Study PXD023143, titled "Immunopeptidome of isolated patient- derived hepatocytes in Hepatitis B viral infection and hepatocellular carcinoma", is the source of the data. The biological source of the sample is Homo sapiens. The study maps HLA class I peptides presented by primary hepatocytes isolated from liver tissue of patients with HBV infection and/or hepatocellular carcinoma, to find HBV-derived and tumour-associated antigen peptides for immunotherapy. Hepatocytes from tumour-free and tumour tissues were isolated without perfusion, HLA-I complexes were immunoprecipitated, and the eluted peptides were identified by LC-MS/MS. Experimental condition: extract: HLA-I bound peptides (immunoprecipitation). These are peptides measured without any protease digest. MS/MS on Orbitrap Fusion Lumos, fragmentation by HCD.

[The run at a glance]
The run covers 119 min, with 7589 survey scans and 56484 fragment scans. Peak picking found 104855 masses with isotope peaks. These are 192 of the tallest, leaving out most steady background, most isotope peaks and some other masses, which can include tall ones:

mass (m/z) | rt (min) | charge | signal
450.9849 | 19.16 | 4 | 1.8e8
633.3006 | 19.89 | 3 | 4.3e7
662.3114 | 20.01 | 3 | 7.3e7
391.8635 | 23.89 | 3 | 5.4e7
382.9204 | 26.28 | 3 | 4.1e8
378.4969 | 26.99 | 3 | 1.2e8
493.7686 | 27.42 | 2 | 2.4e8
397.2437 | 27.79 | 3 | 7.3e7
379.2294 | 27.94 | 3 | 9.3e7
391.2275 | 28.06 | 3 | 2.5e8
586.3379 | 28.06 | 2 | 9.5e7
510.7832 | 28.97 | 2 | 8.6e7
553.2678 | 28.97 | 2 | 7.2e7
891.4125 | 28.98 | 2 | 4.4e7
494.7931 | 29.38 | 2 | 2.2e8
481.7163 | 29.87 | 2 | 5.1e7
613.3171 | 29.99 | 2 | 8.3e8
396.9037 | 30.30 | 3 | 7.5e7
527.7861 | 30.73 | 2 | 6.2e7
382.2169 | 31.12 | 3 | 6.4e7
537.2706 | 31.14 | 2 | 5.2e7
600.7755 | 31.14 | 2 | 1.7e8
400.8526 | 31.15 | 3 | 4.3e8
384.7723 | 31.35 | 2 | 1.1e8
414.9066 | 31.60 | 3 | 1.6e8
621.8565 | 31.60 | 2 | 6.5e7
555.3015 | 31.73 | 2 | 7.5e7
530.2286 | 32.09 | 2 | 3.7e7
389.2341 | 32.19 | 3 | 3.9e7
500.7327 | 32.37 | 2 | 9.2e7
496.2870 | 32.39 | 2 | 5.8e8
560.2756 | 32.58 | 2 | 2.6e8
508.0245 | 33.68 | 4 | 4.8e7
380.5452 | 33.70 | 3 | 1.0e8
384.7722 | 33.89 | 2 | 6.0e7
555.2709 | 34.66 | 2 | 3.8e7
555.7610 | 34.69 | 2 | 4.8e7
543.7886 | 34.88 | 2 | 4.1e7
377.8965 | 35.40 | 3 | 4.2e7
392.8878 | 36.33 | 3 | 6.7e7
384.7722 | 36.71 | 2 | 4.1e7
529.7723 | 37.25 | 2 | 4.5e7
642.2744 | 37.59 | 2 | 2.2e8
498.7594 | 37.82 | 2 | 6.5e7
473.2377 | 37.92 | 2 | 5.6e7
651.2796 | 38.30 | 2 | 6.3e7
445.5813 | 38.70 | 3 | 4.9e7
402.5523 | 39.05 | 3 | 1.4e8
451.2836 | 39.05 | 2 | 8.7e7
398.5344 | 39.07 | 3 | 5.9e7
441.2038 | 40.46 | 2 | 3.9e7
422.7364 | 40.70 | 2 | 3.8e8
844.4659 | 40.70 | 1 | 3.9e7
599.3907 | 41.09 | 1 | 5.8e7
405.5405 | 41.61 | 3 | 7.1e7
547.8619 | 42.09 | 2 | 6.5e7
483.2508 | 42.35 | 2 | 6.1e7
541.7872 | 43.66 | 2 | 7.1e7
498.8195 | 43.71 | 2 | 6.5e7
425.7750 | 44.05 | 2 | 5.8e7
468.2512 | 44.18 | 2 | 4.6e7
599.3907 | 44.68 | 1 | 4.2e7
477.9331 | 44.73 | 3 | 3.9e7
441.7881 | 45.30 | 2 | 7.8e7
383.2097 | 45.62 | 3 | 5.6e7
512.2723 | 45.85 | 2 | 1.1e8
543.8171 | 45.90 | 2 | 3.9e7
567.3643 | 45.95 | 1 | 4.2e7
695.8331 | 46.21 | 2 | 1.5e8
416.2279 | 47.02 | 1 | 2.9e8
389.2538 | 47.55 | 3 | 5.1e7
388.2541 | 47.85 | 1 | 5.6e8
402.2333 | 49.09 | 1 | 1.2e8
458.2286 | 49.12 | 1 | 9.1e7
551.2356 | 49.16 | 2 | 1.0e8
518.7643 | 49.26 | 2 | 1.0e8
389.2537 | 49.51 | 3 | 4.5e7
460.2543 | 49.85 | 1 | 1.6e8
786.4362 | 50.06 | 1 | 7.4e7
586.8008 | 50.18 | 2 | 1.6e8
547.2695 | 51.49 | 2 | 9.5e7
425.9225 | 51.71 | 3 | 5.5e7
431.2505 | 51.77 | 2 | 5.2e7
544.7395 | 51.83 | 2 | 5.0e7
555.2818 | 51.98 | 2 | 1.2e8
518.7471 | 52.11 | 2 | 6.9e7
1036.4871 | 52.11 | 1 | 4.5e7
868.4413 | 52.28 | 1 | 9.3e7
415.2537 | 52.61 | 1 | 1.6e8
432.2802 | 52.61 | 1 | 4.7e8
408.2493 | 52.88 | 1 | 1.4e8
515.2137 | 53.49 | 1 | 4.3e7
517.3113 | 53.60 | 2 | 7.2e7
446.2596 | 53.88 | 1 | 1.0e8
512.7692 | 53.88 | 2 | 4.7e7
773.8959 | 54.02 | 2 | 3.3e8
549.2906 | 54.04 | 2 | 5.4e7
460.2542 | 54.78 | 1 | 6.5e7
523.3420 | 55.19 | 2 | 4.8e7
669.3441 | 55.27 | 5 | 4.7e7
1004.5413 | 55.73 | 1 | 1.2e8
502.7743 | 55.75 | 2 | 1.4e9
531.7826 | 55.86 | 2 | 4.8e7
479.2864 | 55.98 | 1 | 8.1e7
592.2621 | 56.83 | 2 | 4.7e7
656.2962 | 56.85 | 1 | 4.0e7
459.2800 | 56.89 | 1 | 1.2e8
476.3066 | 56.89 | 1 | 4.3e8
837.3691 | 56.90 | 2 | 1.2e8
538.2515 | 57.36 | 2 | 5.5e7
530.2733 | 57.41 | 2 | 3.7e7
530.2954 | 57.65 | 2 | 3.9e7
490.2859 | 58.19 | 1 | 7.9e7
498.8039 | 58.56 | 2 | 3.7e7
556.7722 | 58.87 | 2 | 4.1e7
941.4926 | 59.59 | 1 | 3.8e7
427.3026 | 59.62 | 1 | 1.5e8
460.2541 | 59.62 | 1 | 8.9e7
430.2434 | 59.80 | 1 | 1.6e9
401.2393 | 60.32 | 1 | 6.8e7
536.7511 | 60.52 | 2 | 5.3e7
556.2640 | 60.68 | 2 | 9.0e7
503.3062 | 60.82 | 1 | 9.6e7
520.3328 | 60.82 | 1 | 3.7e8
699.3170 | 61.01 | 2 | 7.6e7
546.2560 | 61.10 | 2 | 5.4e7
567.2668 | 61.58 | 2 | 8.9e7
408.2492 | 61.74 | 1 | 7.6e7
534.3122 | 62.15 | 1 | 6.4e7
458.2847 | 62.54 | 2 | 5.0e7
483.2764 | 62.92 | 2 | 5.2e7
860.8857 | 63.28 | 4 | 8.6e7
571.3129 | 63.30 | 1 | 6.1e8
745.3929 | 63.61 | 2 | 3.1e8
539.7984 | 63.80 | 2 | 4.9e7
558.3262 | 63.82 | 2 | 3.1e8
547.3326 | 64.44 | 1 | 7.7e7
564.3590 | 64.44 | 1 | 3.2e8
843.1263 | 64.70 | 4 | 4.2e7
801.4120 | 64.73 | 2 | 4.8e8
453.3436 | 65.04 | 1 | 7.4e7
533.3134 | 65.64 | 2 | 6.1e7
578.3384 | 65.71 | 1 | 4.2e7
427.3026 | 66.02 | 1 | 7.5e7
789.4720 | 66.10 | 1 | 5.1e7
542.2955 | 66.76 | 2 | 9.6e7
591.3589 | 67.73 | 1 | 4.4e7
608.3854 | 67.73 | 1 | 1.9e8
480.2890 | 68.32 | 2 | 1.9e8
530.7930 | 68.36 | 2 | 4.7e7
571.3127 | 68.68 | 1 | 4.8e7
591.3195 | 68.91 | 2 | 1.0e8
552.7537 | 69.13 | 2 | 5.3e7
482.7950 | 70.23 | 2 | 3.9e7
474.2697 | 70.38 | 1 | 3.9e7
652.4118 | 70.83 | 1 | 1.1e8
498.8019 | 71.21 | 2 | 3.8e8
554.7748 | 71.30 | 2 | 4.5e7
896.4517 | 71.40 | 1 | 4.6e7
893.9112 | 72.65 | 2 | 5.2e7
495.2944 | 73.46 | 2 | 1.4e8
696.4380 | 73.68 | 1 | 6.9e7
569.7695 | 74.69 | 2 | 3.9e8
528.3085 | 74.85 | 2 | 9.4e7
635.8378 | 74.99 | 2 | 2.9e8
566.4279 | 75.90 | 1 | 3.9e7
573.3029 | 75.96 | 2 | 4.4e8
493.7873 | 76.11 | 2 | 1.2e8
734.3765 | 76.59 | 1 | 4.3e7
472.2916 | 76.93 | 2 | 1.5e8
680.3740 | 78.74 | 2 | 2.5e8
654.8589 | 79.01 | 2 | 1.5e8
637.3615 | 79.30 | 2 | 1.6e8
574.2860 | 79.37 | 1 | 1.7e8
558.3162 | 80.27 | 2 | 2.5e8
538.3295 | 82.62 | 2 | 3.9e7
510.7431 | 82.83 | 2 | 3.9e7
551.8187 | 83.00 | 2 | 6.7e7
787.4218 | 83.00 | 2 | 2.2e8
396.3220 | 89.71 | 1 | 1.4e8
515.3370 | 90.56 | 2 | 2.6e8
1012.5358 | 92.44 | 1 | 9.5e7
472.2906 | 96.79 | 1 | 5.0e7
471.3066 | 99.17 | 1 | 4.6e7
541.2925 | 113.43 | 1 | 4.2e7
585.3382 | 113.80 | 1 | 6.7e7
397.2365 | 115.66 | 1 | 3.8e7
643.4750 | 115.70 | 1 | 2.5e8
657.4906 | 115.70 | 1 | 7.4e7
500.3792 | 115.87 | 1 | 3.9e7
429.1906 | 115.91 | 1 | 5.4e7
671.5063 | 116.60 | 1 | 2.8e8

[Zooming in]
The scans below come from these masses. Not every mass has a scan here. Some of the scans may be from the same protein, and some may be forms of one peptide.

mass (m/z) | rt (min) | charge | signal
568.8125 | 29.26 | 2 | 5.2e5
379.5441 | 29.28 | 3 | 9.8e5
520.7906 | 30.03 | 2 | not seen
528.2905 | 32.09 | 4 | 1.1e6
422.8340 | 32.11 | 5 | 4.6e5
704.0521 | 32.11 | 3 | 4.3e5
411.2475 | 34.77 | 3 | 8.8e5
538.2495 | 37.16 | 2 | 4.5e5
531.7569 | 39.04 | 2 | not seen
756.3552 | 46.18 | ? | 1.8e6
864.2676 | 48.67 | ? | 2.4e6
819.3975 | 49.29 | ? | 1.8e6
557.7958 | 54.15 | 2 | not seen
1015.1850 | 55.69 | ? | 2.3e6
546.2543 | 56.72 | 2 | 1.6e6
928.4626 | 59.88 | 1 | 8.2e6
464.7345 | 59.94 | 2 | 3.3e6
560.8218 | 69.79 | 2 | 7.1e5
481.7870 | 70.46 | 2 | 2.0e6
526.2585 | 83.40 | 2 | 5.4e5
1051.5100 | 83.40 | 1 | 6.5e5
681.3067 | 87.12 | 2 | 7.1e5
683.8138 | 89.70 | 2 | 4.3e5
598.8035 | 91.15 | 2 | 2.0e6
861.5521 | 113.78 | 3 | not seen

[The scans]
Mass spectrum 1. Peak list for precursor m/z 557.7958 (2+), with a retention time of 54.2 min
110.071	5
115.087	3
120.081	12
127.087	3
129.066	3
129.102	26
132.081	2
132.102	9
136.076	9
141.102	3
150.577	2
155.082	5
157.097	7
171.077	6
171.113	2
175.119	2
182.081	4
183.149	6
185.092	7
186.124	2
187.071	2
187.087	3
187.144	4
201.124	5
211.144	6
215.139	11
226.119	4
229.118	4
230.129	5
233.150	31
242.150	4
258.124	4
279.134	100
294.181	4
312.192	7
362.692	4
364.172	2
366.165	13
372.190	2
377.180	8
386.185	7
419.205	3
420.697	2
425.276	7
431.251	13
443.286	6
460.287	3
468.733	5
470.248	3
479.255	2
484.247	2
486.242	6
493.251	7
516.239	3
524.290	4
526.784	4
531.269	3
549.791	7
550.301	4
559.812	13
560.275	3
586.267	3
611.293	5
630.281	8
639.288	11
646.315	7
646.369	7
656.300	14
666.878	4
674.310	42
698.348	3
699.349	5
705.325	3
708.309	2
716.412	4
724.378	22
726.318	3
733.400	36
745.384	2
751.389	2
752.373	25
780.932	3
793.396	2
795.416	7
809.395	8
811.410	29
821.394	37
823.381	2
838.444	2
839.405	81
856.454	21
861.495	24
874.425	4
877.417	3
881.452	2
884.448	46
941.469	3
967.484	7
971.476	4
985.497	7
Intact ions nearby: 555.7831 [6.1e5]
Fragment matches: nothing assigned
Match: no reliable match

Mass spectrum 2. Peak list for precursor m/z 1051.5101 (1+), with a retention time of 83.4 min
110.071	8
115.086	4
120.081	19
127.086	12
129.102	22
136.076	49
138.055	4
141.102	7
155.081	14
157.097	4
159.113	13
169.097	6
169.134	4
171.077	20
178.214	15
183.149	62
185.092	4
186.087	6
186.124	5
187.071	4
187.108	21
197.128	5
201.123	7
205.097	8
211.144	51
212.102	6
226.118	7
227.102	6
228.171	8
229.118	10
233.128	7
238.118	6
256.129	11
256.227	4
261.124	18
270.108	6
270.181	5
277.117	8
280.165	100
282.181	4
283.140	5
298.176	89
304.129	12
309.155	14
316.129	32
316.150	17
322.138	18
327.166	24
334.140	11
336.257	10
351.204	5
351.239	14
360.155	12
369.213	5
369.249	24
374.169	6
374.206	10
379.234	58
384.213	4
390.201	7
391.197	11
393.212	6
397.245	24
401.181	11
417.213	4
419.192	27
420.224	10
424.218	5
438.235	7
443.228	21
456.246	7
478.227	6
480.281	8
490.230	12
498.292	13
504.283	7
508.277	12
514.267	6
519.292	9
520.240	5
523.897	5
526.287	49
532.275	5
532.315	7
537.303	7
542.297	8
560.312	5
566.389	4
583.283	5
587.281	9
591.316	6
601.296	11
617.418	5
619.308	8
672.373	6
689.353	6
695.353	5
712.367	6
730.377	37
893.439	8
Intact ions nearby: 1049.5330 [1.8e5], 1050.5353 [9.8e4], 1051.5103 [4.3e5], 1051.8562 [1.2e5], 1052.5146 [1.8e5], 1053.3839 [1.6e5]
Fragment matches:
| m/z | ion |
|---|---|
| 205.097 | y1 +W |
| 334.140 | y2 +E |
| 520.240 | y4 +SV |
| 730.377 | y6 +PL |
| 893.439 | y7 +Y |
| 322.138 | b3 +SAY |
| 419.192 | b4 +P |
| 532.275 | b5 +L |
| 619.308 | b6 +S |
| 316.129 | y2-H2O |
| 712.367 | y6-H2O |
| 401.181 | b4-H2O |
| 514.267 | b5-H2O |
| 601.296 | b6-H2O |
| 391.197 | a4 |
| 504.283 | a5 |
| 591.316 | a6 |
| 136.076 | immonium Y |
Match: SAYPLSVEW
Probability: 99%
Source protein: Periodic tryptophan protein 1 homolog (PWP1, Q13610)

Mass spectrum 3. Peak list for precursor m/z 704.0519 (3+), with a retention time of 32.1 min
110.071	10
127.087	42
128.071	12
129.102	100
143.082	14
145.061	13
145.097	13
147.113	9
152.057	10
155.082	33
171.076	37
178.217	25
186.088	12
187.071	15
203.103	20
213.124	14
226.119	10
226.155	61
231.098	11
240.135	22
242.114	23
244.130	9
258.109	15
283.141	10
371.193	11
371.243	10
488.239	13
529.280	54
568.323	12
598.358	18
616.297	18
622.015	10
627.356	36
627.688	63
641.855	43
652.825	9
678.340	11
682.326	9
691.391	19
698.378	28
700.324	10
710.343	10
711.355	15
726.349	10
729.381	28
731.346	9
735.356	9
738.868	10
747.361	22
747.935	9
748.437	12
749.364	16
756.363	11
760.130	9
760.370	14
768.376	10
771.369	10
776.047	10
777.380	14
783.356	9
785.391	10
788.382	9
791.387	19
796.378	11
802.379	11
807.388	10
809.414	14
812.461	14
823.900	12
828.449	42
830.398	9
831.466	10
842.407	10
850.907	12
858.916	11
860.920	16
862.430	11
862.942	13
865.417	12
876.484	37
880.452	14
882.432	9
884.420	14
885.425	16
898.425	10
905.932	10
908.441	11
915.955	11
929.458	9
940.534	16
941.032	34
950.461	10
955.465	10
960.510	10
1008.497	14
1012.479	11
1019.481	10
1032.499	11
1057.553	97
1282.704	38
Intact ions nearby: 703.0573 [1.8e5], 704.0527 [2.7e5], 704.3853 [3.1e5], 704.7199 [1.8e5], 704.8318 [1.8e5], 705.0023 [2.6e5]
Fragment matches:
| m/z | ion |
|---|---|
| 147.113 | y1 +K |
| 831.466 | y7 |
| 960.510 | y8 +E |
| 1057.553 | y9 +P |
| 529.280 | y9++ |
| 1282.704 | y11 +PK |
| 641.855 | y11++ |
| 691.391 | y12++ +V |
| 747.935 | y13++ +I |
| 876.484 | y15++ +EQ |
| 940.534 | y16++ +K |
| 627.356 | y16+++ |
| 231.098 | b2 +TE |
| 488.239 | b4 +KE |
| 616.297 | b5 +Q |
| 729.381 | b6 +I |
| 828.449 | b7 +V |
| 129.102 | y1-H2O |
| 203.103 | a2 |
| 698.378 | parent-NH3+++ |
| 371.193 | internal EQI |
| 710.343 | internal PKPEEE |
| 627.688 | y16+++ isotope |
| 748.437 | y13++ isotope |
| 941.032 | y16++ isotope |
Match: TEKEQIVPKPEEEVAQKK
Probability: 99%
Source protein: Large ribosomal subunit protein uL22 (RPL17, P18621)

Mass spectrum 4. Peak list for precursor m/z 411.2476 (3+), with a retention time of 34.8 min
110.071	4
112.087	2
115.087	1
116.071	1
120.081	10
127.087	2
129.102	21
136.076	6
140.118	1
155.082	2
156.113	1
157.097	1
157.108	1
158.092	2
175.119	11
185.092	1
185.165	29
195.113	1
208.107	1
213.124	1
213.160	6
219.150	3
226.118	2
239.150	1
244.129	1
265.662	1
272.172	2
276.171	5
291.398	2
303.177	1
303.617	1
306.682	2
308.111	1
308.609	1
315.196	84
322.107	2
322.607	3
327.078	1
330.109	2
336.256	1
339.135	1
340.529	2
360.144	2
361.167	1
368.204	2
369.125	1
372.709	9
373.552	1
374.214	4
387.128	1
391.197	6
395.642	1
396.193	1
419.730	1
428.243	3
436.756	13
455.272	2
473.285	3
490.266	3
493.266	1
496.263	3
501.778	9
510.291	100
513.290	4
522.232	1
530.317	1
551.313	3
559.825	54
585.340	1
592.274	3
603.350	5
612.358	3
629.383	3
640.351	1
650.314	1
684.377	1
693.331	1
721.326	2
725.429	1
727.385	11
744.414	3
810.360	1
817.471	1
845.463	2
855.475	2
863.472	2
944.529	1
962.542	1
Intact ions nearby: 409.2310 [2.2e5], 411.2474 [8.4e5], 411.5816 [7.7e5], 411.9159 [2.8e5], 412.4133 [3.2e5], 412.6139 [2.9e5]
Fragment matches:
| m/z | ion |
|---|---|
| 175.119 | y1 +R |
| 303.177 | y2 +Q |
| 374.214 | y3 +A |
| 530.317 | y4 +R |
| 265.662 | y4++ |
| 629.383 | y5 +V |
| 315.196 | y5++ |
| 744.414 | y6 +D |
| 372.709 | y6++ |
| 436.756 | y7++ +K |
| 510.291 | y8++ +F |
| 340.529 | y8+++ |
| 559.825 | y9++ +V |
| 373.552 | y9+++ |
| 213.160 | b2 +IV |
| 603.350 | b5 +FKD |
| 157.108 | y1-H2O |
| 158.092 | y1-NH3 |
| 513.290 | y4-NH3 |
| 612.358 | y5-NH3 |
| 306.682 | y5-NH3++ |
| 727.385 | y6-NH3 |
| 855.475 | y7-NH3 |
| 428.243 | y7-NH3++ |
| 501.778 | y8-NH3++ |
| 551.313 | y9-NH3++ |
| 585.340 | b5-H2O |
| 185.165 | a2 |
| 244.129 | internal KD |
| 276.171 | internal FK |
| 391.197 | internal FKD |
| 455.272 | internal VRAQ |
| 490.266 | internal VFKD |
| 112.087 | immonium R-NH3 |
| 120.081 | immonium F |
Match: IVFKDVRAQR
Probability: 99%
Source protein: Suppressor of cytokine signaling 6 (SOCS6, O14544)

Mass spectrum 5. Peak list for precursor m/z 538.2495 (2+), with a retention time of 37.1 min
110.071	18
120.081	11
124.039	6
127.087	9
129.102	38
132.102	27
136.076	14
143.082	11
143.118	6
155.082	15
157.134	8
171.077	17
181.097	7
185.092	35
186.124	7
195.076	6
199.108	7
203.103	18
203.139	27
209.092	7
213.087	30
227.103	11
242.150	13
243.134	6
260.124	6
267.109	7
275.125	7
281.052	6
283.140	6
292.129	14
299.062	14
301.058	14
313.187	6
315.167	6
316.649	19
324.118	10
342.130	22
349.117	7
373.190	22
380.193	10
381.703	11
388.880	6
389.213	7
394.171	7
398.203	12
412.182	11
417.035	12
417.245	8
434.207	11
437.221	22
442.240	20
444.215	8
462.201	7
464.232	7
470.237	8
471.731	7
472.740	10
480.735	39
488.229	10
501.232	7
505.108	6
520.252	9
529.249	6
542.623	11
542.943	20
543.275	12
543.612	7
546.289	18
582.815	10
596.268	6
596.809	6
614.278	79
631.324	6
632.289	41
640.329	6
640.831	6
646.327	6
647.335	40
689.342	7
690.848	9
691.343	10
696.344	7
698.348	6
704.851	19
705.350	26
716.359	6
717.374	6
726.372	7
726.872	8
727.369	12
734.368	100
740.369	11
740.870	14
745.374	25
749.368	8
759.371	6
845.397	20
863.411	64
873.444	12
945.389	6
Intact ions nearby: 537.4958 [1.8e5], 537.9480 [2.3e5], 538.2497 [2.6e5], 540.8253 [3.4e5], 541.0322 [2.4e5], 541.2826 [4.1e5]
Fragment matches:
| m/z | ion |
|---|---|
| 132.102 | y1 +L |
| 417.245 | y3 +RE |
| 546.289 | y4 +E |
| 647.335 | y5 +T |
| 734.368 | y6 +S |
| 863.411 | y7 +E |
| 480.735 | y8++ +P |
| 213.087 | b2 +DP |
| 342.130 | b3 +E |
| 243.134 | y2-H2O |
| 315.167 | y5-H2O++ |
| 716.359 | y6-H2O |
| 845.397 | y7-H2O |
| 471.731 | y8-H2O++ |
| 195.076 | b2-H2O |
| 324.118 | b3-H2O |
| 185.092 | a2 |
| 529.249 | parent-H2O++ |
Match: DPESTEREL
Probability: 99%
Source protein: Beta-citrylglutamate synthase B (RIMKLB, Q9ULI2)

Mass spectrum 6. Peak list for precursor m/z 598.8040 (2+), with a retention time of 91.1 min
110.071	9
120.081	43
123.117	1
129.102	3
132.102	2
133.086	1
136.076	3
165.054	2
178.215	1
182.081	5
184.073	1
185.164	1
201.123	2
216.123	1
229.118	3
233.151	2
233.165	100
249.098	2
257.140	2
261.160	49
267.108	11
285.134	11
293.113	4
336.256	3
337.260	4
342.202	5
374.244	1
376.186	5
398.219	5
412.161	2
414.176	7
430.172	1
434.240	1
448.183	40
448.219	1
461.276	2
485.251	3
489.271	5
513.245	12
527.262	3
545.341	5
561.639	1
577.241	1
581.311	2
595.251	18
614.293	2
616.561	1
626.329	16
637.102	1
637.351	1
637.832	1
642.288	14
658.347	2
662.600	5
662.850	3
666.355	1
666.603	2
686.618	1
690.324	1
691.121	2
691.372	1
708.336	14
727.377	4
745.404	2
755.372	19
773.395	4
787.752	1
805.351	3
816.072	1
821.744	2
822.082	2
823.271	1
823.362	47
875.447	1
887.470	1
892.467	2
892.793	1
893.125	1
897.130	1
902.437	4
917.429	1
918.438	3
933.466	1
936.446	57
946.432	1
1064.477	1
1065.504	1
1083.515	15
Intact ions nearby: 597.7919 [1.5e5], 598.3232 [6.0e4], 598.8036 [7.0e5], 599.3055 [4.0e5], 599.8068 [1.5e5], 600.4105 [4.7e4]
Fragment matches:
| m/z | ion |
|---|---|
| 182.081 | y1 +Y |
| 448.183 | y3 +HE |
| 595.251 | y4 +F |
| 708.336 | y5 +I |
| 823.362 | y6 +D |
| 936.446 | y7 +I |
| 1083.515 | y8 +F |
| 261.160 | b2 +LF |
| 374.244 | b3 +I |
| 489.271 | b4 +D |
| 293.113 | y2-H2O |
| 430.172 | y3-H2O |
| 577.241 | y4-H2O |
| 690.324 | y5-H2O |
| 805.351 | y6-H2O |
| 918.438 | y7-H2O |
| 1065.504 | y8-H2O |
| 233.165 | a2 |
| 461.276 | a4 |
| 201.123 | internal ID-CO |
| 229.118 | internal ID |
| 249.098 | internal HE-H2O |
| 257.140 | internal FH-CO |
| 267.108 | internal HE |
| 285.134 | internal FH |
| 342.202 | internal IDI |
| 376.186 | internal FID |
| 398.219 | internal IFH |
| 414.176 | internal FHE |
| 513.245 | internal DIFH |
| 527.262 | internal IFHE |
| 110.071 | immonium H |
| 120.081 | immonium F |
| 136.076 | immonium Y |
Match: LFIDIFHEY
Probability: 99%
Source protein: Importin-11 (IPO11, Q9UI26)

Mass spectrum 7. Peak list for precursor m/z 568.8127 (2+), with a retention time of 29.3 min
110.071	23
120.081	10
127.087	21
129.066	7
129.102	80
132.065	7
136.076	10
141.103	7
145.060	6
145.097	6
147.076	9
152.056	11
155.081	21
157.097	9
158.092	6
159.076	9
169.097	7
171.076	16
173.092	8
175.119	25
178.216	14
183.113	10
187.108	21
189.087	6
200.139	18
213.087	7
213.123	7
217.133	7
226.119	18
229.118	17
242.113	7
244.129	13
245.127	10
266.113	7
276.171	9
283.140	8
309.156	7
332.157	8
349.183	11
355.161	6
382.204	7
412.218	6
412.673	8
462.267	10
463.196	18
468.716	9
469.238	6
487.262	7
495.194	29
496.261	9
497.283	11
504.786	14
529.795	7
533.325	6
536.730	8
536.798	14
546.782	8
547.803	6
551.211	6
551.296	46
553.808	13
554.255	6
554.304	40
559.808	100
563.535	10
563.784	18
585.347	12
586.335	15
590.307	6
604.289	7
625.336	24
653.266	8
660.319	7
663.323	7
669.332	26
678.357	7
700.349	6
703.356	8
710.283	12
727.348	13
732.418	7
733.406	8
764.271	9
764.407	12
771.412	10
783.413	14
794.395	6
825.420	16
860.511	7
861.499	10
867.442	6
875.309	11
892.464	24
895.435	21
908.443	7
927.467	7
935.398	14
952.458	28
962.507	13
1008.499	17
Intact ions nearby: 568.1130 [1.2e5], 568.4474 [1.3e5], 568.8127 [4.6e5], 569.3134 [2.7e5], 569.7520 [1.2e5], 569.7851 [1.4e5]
Fragment matches:
| m/z | ion |
|---|---|
| 175.119 | y1 +R |
| 349.183 | y3 +SS |
| 462.267 | y4 +L |
| 625.336 | y5 +Y |
| 504.786 | y8++ +VQR |
| 962.507 | b8 |
| 158.092 | y1-NH3 |
| 245.127 | y2-NH3 |
| 332.157 | y3-NH3 |
| 764.407 | y6-NH3 |
| 892.464 | y7-NH3 |
| 771.412 | b6-NH3 |
| 200.139 | a2 |
| 559.808 | parent-H2O++ |
| 136.076 | immonium Y |
Match: QVQRYLSSR
Probability: 99%
Source protein: Sodium-dependent multivitamin transporter (SLC5A6, Q9Y289)

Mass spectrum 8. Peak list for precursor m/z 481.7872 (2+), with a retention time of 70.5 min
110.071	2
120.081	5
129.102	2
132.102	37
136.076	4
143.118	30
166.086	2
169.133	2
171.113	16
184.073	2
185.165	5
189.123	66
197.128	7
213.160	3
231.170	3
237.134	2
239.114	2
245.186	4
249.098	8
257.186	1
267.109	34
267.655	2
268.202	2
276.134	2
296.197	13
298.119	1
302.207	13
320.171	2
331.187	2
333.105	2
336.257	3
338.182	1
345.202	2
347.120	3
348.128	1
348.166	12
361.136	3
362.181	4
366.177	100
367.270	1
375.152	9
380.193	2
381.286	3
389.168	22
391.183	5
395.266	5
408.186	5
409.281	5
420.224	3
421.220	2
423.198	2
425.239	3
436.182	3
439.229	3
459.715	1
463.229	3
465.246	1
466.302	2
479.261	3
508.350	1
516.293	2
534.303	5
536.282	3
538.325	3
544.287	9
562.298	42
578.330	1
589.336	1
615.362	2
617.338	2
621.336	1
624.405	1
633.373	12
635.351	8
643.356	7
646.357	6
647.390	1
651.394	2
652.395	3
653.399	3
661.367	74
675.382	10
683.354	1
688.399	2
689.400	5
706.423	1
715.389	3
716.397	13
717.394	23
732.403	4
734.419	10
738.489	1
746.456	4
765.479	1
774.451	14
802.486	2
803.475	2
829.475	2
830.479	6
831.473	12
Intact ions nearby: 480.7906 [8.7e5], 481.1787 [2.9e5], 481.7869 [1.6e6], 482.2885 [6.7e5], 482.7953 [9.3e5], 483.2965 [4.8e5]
Fragment matches:
| m/z | ion |
|---|---|
| 132.102 | y1 +L |
| 189.123 | y2 +G |
| 302.207 | y3 +I |
| 267.109 | b2 +EH |
| 366.177 | b3 +V |
| 463.229 | b4 +P |
| 562.298 | b5 +V |
| 661.367 | b6 +V |
| 331.187 | b6++ |
| 774.451 | b7 +I |
| 831.473 | b8 +G |
| 171.113 | y2-H2O |
| 249.098 | b2-H2O |
| 348.166 | b3-H2O |
| 544.287 | b5-H2O |
| 643.356 | b6-H2O |
| 239.114 | a2 |
| 338.182 | a3 |
| 534.303 | a5 |
| 633.373 | a6 |
| 746.456 | a7 |
| 803.475 | a8 |
| 169.133 | internal VP-CO |
| 185.165 | internal VI-CO |
| 197.128 | internal VP |
| 213.160 | internal VI |
| 237.134 | internal HV |
| 296.197 | internal VPV |
| 395.266 | internal VPVV |
| 409.281 | internal PVVI |
| 466.302 | internal PVVIG |
| 110.071 | immonium H |
Match: EHVPVVIGL
Probability: 99%
Source protein: Suppressor of cytokine signaling 6 (SOCS6, O14544)

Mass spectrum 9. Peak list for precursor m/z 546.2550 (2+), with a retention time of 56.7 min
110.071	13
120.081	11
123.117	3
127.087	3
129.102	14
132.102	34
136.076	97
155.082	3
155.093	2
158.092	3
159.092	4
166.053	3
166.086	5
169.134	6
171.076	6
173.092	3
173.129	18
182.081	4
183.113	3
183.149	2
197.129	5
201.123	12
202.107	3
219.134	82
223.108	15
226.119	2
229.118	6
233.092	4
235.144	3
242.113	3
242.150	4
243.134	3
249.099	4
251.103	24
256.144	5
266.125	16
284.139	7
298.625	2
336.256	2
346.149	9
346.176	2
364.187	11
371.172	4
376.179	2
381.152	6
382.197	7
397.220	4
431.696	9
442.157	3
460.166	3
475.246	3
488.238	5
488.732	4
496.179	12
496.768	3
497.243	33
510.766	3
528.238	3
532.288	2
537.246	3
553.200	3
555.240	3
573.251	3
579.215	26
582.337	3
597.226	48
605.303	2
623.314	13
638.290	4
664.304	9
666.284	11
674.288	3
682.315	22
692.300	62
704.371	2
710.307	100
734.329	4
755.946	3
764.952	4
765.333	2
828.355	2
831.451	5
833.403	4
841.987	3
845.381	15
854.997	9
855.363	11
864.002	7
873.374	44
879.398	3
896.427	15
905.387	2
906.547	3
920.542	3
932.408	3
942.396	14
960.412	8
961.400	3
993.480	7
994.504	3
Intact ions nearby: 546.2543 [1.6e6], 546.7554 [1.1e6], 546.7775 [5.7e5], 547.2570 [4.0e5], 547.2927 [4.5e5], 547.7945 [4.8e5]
Fragment matches:
| m/z | ion |
|---|---|
| 132.102 | y1 +L |
| 219.134 | y2 +S |
| 382.197 | y3 +Y |
| 381.152 | b3 +HEN |
| 496.179 | b4 +D |
| 597.226 | b5 +T |
| 710.307 | b6 +I |
| 873.374 | b7 +Y |
| 960.412 | b8 +S |
| 201.123 | y2-H2O |
| 364.187 | y3-H2O |
| 249.099 | b2-H2O |
| 579.215 | b5-H2O |
| 692.300 | b6-H2O |
| 855.363 | b7-H2O |
| 942.396 | b8-H2O |
| 682.315 | a6 |
| 845.381 | a7 |
| 932.408 | a8 |
| 537.246 | parent-H2O++ |
| 223.108 | internal YS-CO |
| 233.092 | internal YS-H2O |
| 251.103 | internal YS |
| 460.166 | internal ENDT |
| 110.071 | immonium H |
| 136.076 | immonium Y |
Match: HENDTIYSL
Probability: 99%
Source protein: Cytochrome P450 4A22 (CYP4A22, Q5TCH4)

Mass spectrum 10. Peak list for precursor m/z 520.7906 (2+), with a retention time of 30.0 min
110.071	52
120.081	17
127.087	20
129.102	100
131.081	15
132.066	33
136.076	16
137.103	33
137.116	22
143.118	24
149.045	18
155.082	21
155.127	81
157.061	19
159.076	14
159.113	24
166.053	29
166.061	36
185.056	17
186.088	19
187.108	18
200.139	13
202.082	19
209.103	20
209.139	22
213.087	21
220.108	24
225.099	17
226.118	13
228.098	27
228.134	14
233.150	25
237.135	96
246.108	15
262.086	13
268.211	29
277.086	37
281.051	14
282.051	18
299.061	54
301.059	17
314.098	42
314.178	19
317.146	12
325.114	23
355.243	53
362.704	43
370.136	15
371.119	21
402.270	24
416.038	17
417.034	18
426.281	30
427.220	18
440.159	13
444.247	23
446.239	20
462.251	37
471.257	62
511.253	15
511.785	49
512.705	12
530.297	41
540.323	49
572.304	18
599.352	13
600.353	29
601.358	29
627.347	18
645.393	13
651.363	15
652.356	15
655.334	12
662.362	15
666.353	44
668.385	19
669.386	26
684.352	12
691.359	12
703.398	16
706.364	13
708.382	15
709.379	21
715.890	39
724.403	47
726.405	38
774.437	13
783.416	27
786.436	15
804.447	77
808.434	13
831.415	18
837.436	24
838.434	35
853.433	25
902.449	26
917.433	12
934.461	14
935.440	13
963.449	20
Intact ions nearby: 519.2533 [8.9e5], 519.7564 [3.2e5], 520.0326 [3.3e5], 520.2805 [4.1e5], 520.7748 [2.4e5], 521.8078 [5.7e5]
Fragment matches:
| m/z | ion |
|---|---|
| 233.150 | y2 +TL |
| 703.398 | y6 |
| 804.447 | y7 +T |
| 471.257 | y8++ +H |
| 237.135 | b2 +VH |
| 808.434 | b7 |
| 786.436 | y7-H2O |
| 462.251 | y8-H2O++ |
| 662.362 | b6-H2O |
| 446.239 | b8-H2O++ |
| 209.139 | a2 |
| 511.785 | parent-H2O++ |
| 110.071 | immonium H |
Match: VHTDKVQTL
Probability: 65%
Source protein: Periodic tryptophan protein 1 homolog (PWP1, Q13610), if the peptide is right

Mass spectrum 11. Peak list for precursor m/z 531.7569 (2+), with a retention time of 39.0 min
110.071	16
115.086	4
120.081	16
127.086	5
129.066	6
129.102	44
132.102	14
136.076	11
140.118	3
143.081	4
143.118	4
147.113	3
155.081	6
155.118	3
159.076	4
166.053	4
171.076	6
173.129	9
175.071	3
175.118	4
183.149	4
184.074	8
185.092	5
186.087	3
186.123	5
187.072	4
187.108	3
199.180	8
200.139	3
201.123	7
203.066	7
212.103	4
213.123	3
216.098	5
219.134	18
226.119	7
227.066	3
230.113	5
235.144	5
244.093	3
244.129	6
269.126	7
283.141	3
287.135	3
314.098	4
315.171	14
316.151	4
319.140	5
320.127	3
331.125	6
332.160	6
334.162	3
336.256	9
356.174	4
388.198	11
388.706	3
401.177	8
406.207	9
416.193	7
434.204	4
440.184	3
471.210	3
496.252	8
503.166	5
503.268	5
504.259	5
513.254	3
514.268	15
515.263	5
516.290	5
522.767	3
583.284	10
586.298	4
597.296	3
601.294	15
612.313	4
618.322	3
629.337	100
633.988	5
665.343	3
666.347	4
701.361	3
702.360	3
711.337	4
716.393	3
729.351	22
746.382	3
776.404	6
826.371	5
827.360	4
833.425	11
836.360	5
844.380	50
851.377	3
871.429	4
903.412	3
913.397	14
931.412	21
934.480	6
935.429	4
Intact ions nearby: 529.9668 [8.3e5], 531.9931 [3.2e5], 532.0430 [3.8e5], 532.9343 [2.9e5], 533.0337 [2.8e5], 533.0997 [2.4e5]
Fragment matches:
| m/z | ion |
|---|---|
| 132.102 | y1 +L |
| 219.134 | y2 +S |
| 334.162 | y3 +D |
| 401.177 | b3 +ERD |
| 601.294 | b5 +IS |
| 729.351 | b6 +Q |
| 844.380 | b7 +D |
| 931.412 | b8 +S |
| 201.123 | y2-H2O |
| 316.151 | y3-H2O |
| 269.126 | b2-NH3 |
| 496.252 | b4-H2O |
| 583.284 | b5-H2O |
| 711.337 | b6-H2O |
| 356.174 | b6-H2O++ |
| 826.371 | b7-H2O |
| 827.360 | b7-NH3 |
| 913.397 | b8-H2O |
| 701.361 | a6 |
| 903.412 | a8 |
| 331.125 | internal SQD |
Match: ERDISQDSL
Probability: 99%
Source protein: E3 ubiquitin-protein ligase ARIH1 (ARIH1, Q9Y4X5)

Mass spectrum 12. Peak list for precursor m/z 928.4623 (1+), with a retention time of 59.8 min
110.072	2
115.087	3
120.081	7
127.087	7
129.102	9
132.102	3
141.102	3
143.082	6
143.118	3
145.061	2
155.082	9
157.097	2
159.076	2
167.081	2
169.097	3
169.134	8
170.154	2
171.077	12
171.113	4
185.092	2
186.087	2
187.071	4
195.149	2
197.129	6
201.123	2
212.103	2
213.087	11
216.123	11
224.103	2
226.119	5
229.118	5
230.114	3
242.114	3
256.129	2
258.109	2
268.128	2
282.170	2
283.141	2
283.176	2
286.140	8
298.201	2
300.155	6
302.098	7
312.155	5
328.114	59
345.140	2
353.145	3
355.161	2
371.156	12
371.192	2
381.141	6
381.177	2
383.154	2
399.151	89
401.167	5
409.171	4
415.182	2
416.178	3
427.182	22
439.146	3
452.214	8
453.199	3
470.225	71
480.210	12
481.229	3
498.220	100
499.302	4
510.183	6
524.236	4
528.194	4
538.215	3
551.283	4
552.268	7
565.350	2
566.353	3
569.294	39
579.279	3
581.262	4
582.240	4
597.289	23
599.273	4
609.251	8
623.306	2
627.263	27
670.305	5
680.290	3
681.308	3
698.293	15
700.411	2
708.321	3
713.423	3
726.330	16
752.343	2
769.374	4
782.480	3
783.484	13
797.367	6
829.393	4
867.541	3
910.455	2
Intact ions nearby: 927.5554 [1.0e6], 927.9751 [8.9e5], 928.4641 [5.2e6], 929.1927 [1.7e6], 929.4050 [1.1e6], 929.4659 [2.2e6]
Fragment matches:
| m/z | ion |
|---|---|
| 132.102 | y1 +L |
| 829.393 | y8 |
| 197.129 | b2 +VP |
| 312.155 | b3 +D |
| 427.182 | b4 +D |
| 498.220 | b5 +A |
| 597.289 | b6 +V |
| 726.330 | b7 +E |
| 797.367 | b8 +A |
| 409.171 | b4-H2O |
| 480.210 | b5-H2O |
| 579.279 | b6-H2O |
| 708.321 | b7-H2O |
| 169.134 | a2 |
| 470.225 | a5 |
| 569.294 | a6 |
| 769.374 | a8 |
| 910.455 | parent-H2O |
| 286.140 | internal DAV |
| 300.155 | internal AVE |
| 302.098 | internal DDA |
| 328.114 | internal PDD |
| 371.192 | internal AVEA |
| 399.151 | internal PDDA |
| 401.167 | internal DDAV |
| 415.182 | internal DAVE |
| 627.263 | internal PDDAVE |
Match: VPDDAVEAL
Probability: 99%
Source protein: Calpastatin (CAST, P20810)

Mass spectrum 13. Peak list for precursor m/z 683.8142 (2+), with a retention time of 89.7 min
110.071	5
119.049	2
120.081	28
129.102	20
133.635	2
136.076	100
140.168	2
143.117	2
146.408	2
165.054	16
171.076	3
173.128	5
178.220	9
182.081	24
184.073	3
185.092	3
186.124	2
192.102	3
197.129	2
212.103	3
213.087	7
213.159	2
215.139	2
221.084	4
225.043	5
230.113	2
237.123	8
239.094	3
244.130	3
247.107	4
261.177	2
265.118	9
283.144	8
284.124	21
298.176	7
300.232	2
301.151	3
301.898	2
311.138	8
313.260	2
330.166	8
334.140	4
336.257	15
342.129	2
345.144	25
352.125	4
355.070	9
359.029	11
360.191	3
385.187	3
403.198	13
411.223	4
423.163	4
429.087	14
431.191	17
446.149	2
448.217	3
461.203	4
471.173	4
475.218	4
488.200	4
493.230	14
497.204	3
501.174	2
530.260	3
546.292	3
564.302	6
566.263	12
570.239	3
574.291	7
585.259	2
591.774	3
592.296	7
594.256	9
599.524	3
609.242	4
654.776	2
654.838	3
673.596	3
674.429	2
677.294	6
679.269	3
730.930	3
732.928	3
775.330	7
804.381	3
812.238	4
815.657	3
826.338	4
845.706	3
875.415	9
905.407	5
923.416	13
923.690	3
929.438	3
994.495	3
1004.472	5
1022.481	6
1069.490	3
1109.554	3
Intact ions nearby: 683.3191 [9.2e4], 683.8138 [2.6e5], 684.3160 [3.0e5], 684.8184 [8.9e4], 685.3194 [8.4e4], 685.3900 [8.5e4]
Fragment matches:
| m/z | ion |
|---|---|
| 182.081 | y1 +Y |
| 345.144 | y2 +Y |
| 775.330 | y6 |
| 265.118 | b2 +YT |
| 493.230 | b4 +LD |
| 592.296 | b5 +V |
| 804.381 | b7 +PD |
| 875.415 | b8 +A |
| 1022.481 | b9 +F |
| 247.107 | b2-H2O |
| 360.191 | b3-H2O |
| 475.218 | b4-H2O |
| 574.291 | b5-H2O |
| 1004.472 | b9-H2O |
| 237.123 | a2 |
| 564.302 | a5 |
| 284.124 | internal PDA |
| 330.166 | internal TLD |
| 334.140 | internal DAF |
| 431.191 | internal PDAF |
| 497.204 | internal DAFY |
| 594.256 | internal PDAFY |
| 120.081 | immonium F |
| 136.076 | immonium Y |
Match: YTLDVPDAFYY
Probability: 99%
Source protein: Syntaxin-binding protein 3 (STXBP3, O00186)

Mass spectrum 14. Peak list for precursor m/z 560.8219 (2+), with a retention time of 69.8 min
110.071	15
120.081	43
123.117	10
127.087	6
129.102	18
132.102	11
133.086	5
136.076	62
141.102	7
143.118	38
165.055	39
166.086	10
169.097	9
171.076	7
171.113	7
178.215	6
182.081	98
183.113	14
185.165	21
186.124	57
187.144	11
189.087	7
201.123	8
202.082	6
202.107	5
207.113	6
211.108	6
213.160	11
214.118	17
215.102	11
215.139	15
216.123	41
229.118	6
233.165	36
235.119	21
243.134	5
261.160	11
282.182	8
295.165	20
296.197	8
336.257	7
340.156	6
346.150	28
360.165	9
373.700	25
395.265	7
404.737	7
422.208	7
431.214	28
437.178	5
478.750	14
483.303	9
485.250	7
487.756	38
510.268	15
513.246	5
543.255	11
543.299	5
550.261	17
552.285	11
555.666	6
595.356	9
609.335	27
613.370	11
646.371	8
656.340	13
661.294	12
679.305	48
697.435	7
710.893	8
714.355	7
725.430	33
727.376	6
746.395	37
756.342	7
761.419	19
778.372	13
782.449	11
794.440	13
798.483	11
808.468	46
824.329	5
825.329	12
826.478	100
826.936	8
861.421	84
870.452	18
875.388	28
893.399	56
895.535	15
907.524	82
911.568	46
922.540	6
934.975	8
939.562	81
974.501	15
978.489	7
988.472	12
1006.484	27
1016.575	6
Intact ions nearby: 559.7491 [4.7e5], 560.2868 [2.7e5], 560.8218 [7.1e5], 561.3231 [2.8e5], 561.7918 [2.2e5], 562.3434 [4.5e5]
Fragment matches:
| m/z | ion |
|---|---|
| 182.081 | y1 +Y |
| 295.165 | y2 +L |
| 794.440 | y6 |
| 907.524 | y7 +L |
| 214.118 | b2 +NV |
| 483.303 | b4 +LR |
| 725.430 | b6 +LE |
| 826.478 | b7 +T |
| 939.562 | b8 +L |
| 808.468 | b7-H2O |
| 404.737 | b7-H2O++ |
| 922.540 | b8-NH3 |
| 186.124 | a2 |
| 697.435 | a6 |
| 798.483 | a7 |
| 911.568 | a8 |
| 136.076 | immonium Y |
Match: NVLRLETLY
Probability: 99%
Source protein: Protein TAMALIN (TAMALIN, Q7Z6J2)

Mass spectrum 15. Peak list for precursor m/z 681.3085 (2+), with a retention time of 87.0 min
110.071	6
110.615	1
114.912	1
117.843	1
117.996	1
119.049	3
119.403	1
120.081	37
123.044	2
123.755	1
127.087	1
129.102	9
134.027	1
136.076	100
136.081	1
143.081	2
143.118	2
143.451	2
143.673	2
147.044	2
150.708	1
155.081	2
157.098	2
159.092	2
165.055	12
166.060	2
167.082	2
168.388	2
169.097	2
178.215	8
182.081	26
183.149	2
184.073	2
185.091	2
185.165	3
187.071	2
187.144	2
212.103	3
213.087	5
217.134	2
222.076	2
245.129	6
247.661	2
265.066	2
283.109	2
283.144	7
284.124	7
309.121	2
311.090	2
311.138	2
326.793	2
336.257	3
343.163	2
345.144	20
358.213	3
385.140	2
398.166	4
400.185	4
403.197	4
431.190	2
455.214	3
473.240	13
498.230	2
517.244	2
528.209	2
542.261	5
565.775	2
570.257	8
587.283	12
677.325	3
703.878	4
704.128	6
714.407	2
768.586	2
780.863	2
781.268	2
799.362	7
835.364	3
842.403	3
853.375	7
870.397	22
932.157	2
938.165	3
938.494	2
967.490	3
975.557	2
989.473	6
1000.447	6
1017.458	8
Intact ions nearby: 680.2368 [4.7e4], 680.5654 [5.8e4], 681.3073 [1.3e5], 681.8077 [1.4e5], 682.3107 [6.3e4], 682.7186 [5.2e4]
Fragment matches:
| m/z | ion |
|---|---|
| 182.081 | y1 +Y |
| 345.144 | y2 +Y |
| 245.129 | b2 +PF |
| 358.213 | b3 +L |
| 473.240 | b4 +D |
| 587.283 | b5 +N |
| 799.362 | b7 +PD |
| 870.397 | b8 +A |
| 1017.458 | b9 +F |
| 570.257 | b5-NH3 |
| 853.375 | b8-NH3 |
| 1000.447 | b9-NH3 |
| 217.134 | a2 |
| 842.403 | a8 |
| 989.473 | a9 |
| 185.091 | internal PD-CO |
| 187.071 | internal DA |
| 212.103 | internal NP |
| 213.087 | internal PD |
| 283.144 | internal FY-CO |
| 284.124 | internal PDA |
| 311.138 | internal FY |
| 343.163 | internal LDN |
| 398.166 | internal NPDA |
| 431.190 | internal PDAF |
| 120.081 | immonium F |
| 136.076 | immonium Y |
Match: PFLDNPDAFYY
Probability: 98%
Source protein: Pleckstrin (PLEK, P08567)

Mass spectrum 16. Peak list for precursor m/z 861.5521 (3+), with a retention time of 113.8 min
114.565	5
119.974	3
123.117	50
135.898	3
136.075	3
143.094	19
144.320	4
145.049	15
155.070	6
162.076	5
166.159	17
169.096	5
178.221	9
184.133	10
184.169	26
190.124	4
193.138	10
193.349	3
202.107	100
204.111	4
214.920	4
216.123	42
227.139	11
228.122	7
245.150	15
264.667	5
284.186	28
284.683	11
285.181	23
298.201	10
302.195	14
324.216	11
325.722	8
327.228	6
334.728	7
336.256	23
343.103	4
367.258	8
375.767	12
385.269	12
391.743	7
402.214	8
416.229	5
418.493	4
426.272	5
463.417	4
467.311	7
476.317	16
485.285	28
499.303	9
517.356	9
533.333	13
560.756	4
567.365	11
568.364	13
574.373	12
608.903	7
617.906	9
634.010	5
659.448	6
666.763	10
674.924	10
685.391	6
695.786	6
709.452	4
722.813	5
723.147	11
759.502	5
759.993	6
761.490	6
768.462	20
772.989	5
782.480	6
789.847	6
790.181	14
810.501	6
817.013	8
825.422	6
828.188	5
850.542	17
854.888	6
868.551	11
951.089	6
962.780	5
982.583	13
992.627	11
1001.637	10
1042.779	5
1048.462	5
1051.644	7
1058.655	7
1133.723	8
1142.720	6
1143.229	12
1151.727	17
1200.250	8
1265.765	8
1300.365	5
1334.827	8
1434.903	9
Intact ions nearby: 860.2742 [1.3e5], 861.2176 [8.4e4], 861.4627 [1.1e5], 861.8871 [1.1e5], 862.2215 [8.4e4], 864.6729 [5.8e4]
Fragment matches: nothing assigned
Match: unassigned

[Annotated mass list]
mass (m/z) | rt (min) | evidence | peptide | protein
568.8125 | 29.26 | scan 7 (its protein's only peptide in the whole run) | QVQRYLSSR | SLC5A6 (rests on one peptide)
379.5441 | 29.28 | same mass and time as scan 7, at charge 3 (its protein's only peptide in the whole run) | QVQRYLSSR | SLC5A6 (rests on one peptide)
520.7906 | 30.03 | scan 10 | VHTDKVQTL (uncertain) | PWP1, if the peptide is right
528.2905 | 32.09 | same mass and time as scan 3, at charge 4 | TEKEQIVPKPEEEVAQKK | RPL17
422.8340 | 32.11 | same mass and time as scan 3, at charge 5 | TEKEQIVPKPEEEVAQKK | RPL17
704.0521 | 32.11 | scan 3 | TEKEQIVPKPEEEVAQKK | RPL17
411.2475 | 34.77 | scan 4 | IVFKDVRAQR | SOCS6
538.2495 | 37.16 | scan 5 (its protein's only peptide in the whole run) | DPESTEREL | RIMKLB (rests on one peptide)
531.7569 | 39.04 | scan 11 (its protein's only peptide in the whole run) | ERDISQDSL | ARIH1 (rests on one peptide)
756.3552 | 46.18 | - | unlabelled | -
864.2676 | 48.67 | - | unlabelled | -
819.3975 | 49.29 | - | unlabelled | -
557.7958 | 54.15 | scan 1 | unlabelled | -
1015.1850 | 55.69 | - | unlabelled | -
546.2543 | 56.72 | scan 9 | HENDTIYSL | CYP4A22
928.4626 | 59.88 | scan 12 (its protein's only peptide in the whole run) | VPDDAVEAL | CAST (rests on one peptide)
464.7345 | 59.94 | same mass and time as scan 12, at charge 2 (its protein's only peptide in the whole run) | VPDDAVEAL | CAST (rests on one peptide)
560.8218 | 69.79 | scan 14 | NVLRLETLY | TAMALIN
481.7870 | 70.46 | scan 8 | EHVPVVIGL | SOCS6
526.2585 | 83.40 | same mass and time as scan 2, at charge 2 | SAYPLSVEW | PWP1
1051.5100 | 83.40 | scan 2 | SAYPLSVEW | PWP1
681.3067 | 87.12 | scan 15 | PFLDNPDAFYY | PLEK
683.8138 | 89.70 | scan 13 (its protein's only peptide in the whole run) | YTLDVPDAFYY | STXBP3 (rests on one peptide)
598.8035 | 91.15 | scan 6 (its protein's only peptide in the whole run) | LFIDIFHEY | IPO11 (rests on one peptide)
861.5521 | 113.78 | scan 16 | unlabelled | -

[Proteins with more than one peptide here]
- Scans 4 and 8: 2 peptides of Suppressor of cytokine signaling 6 (SOCS6, O14544). These scans cover residues 111-120 and 207-215 of its 535 residues.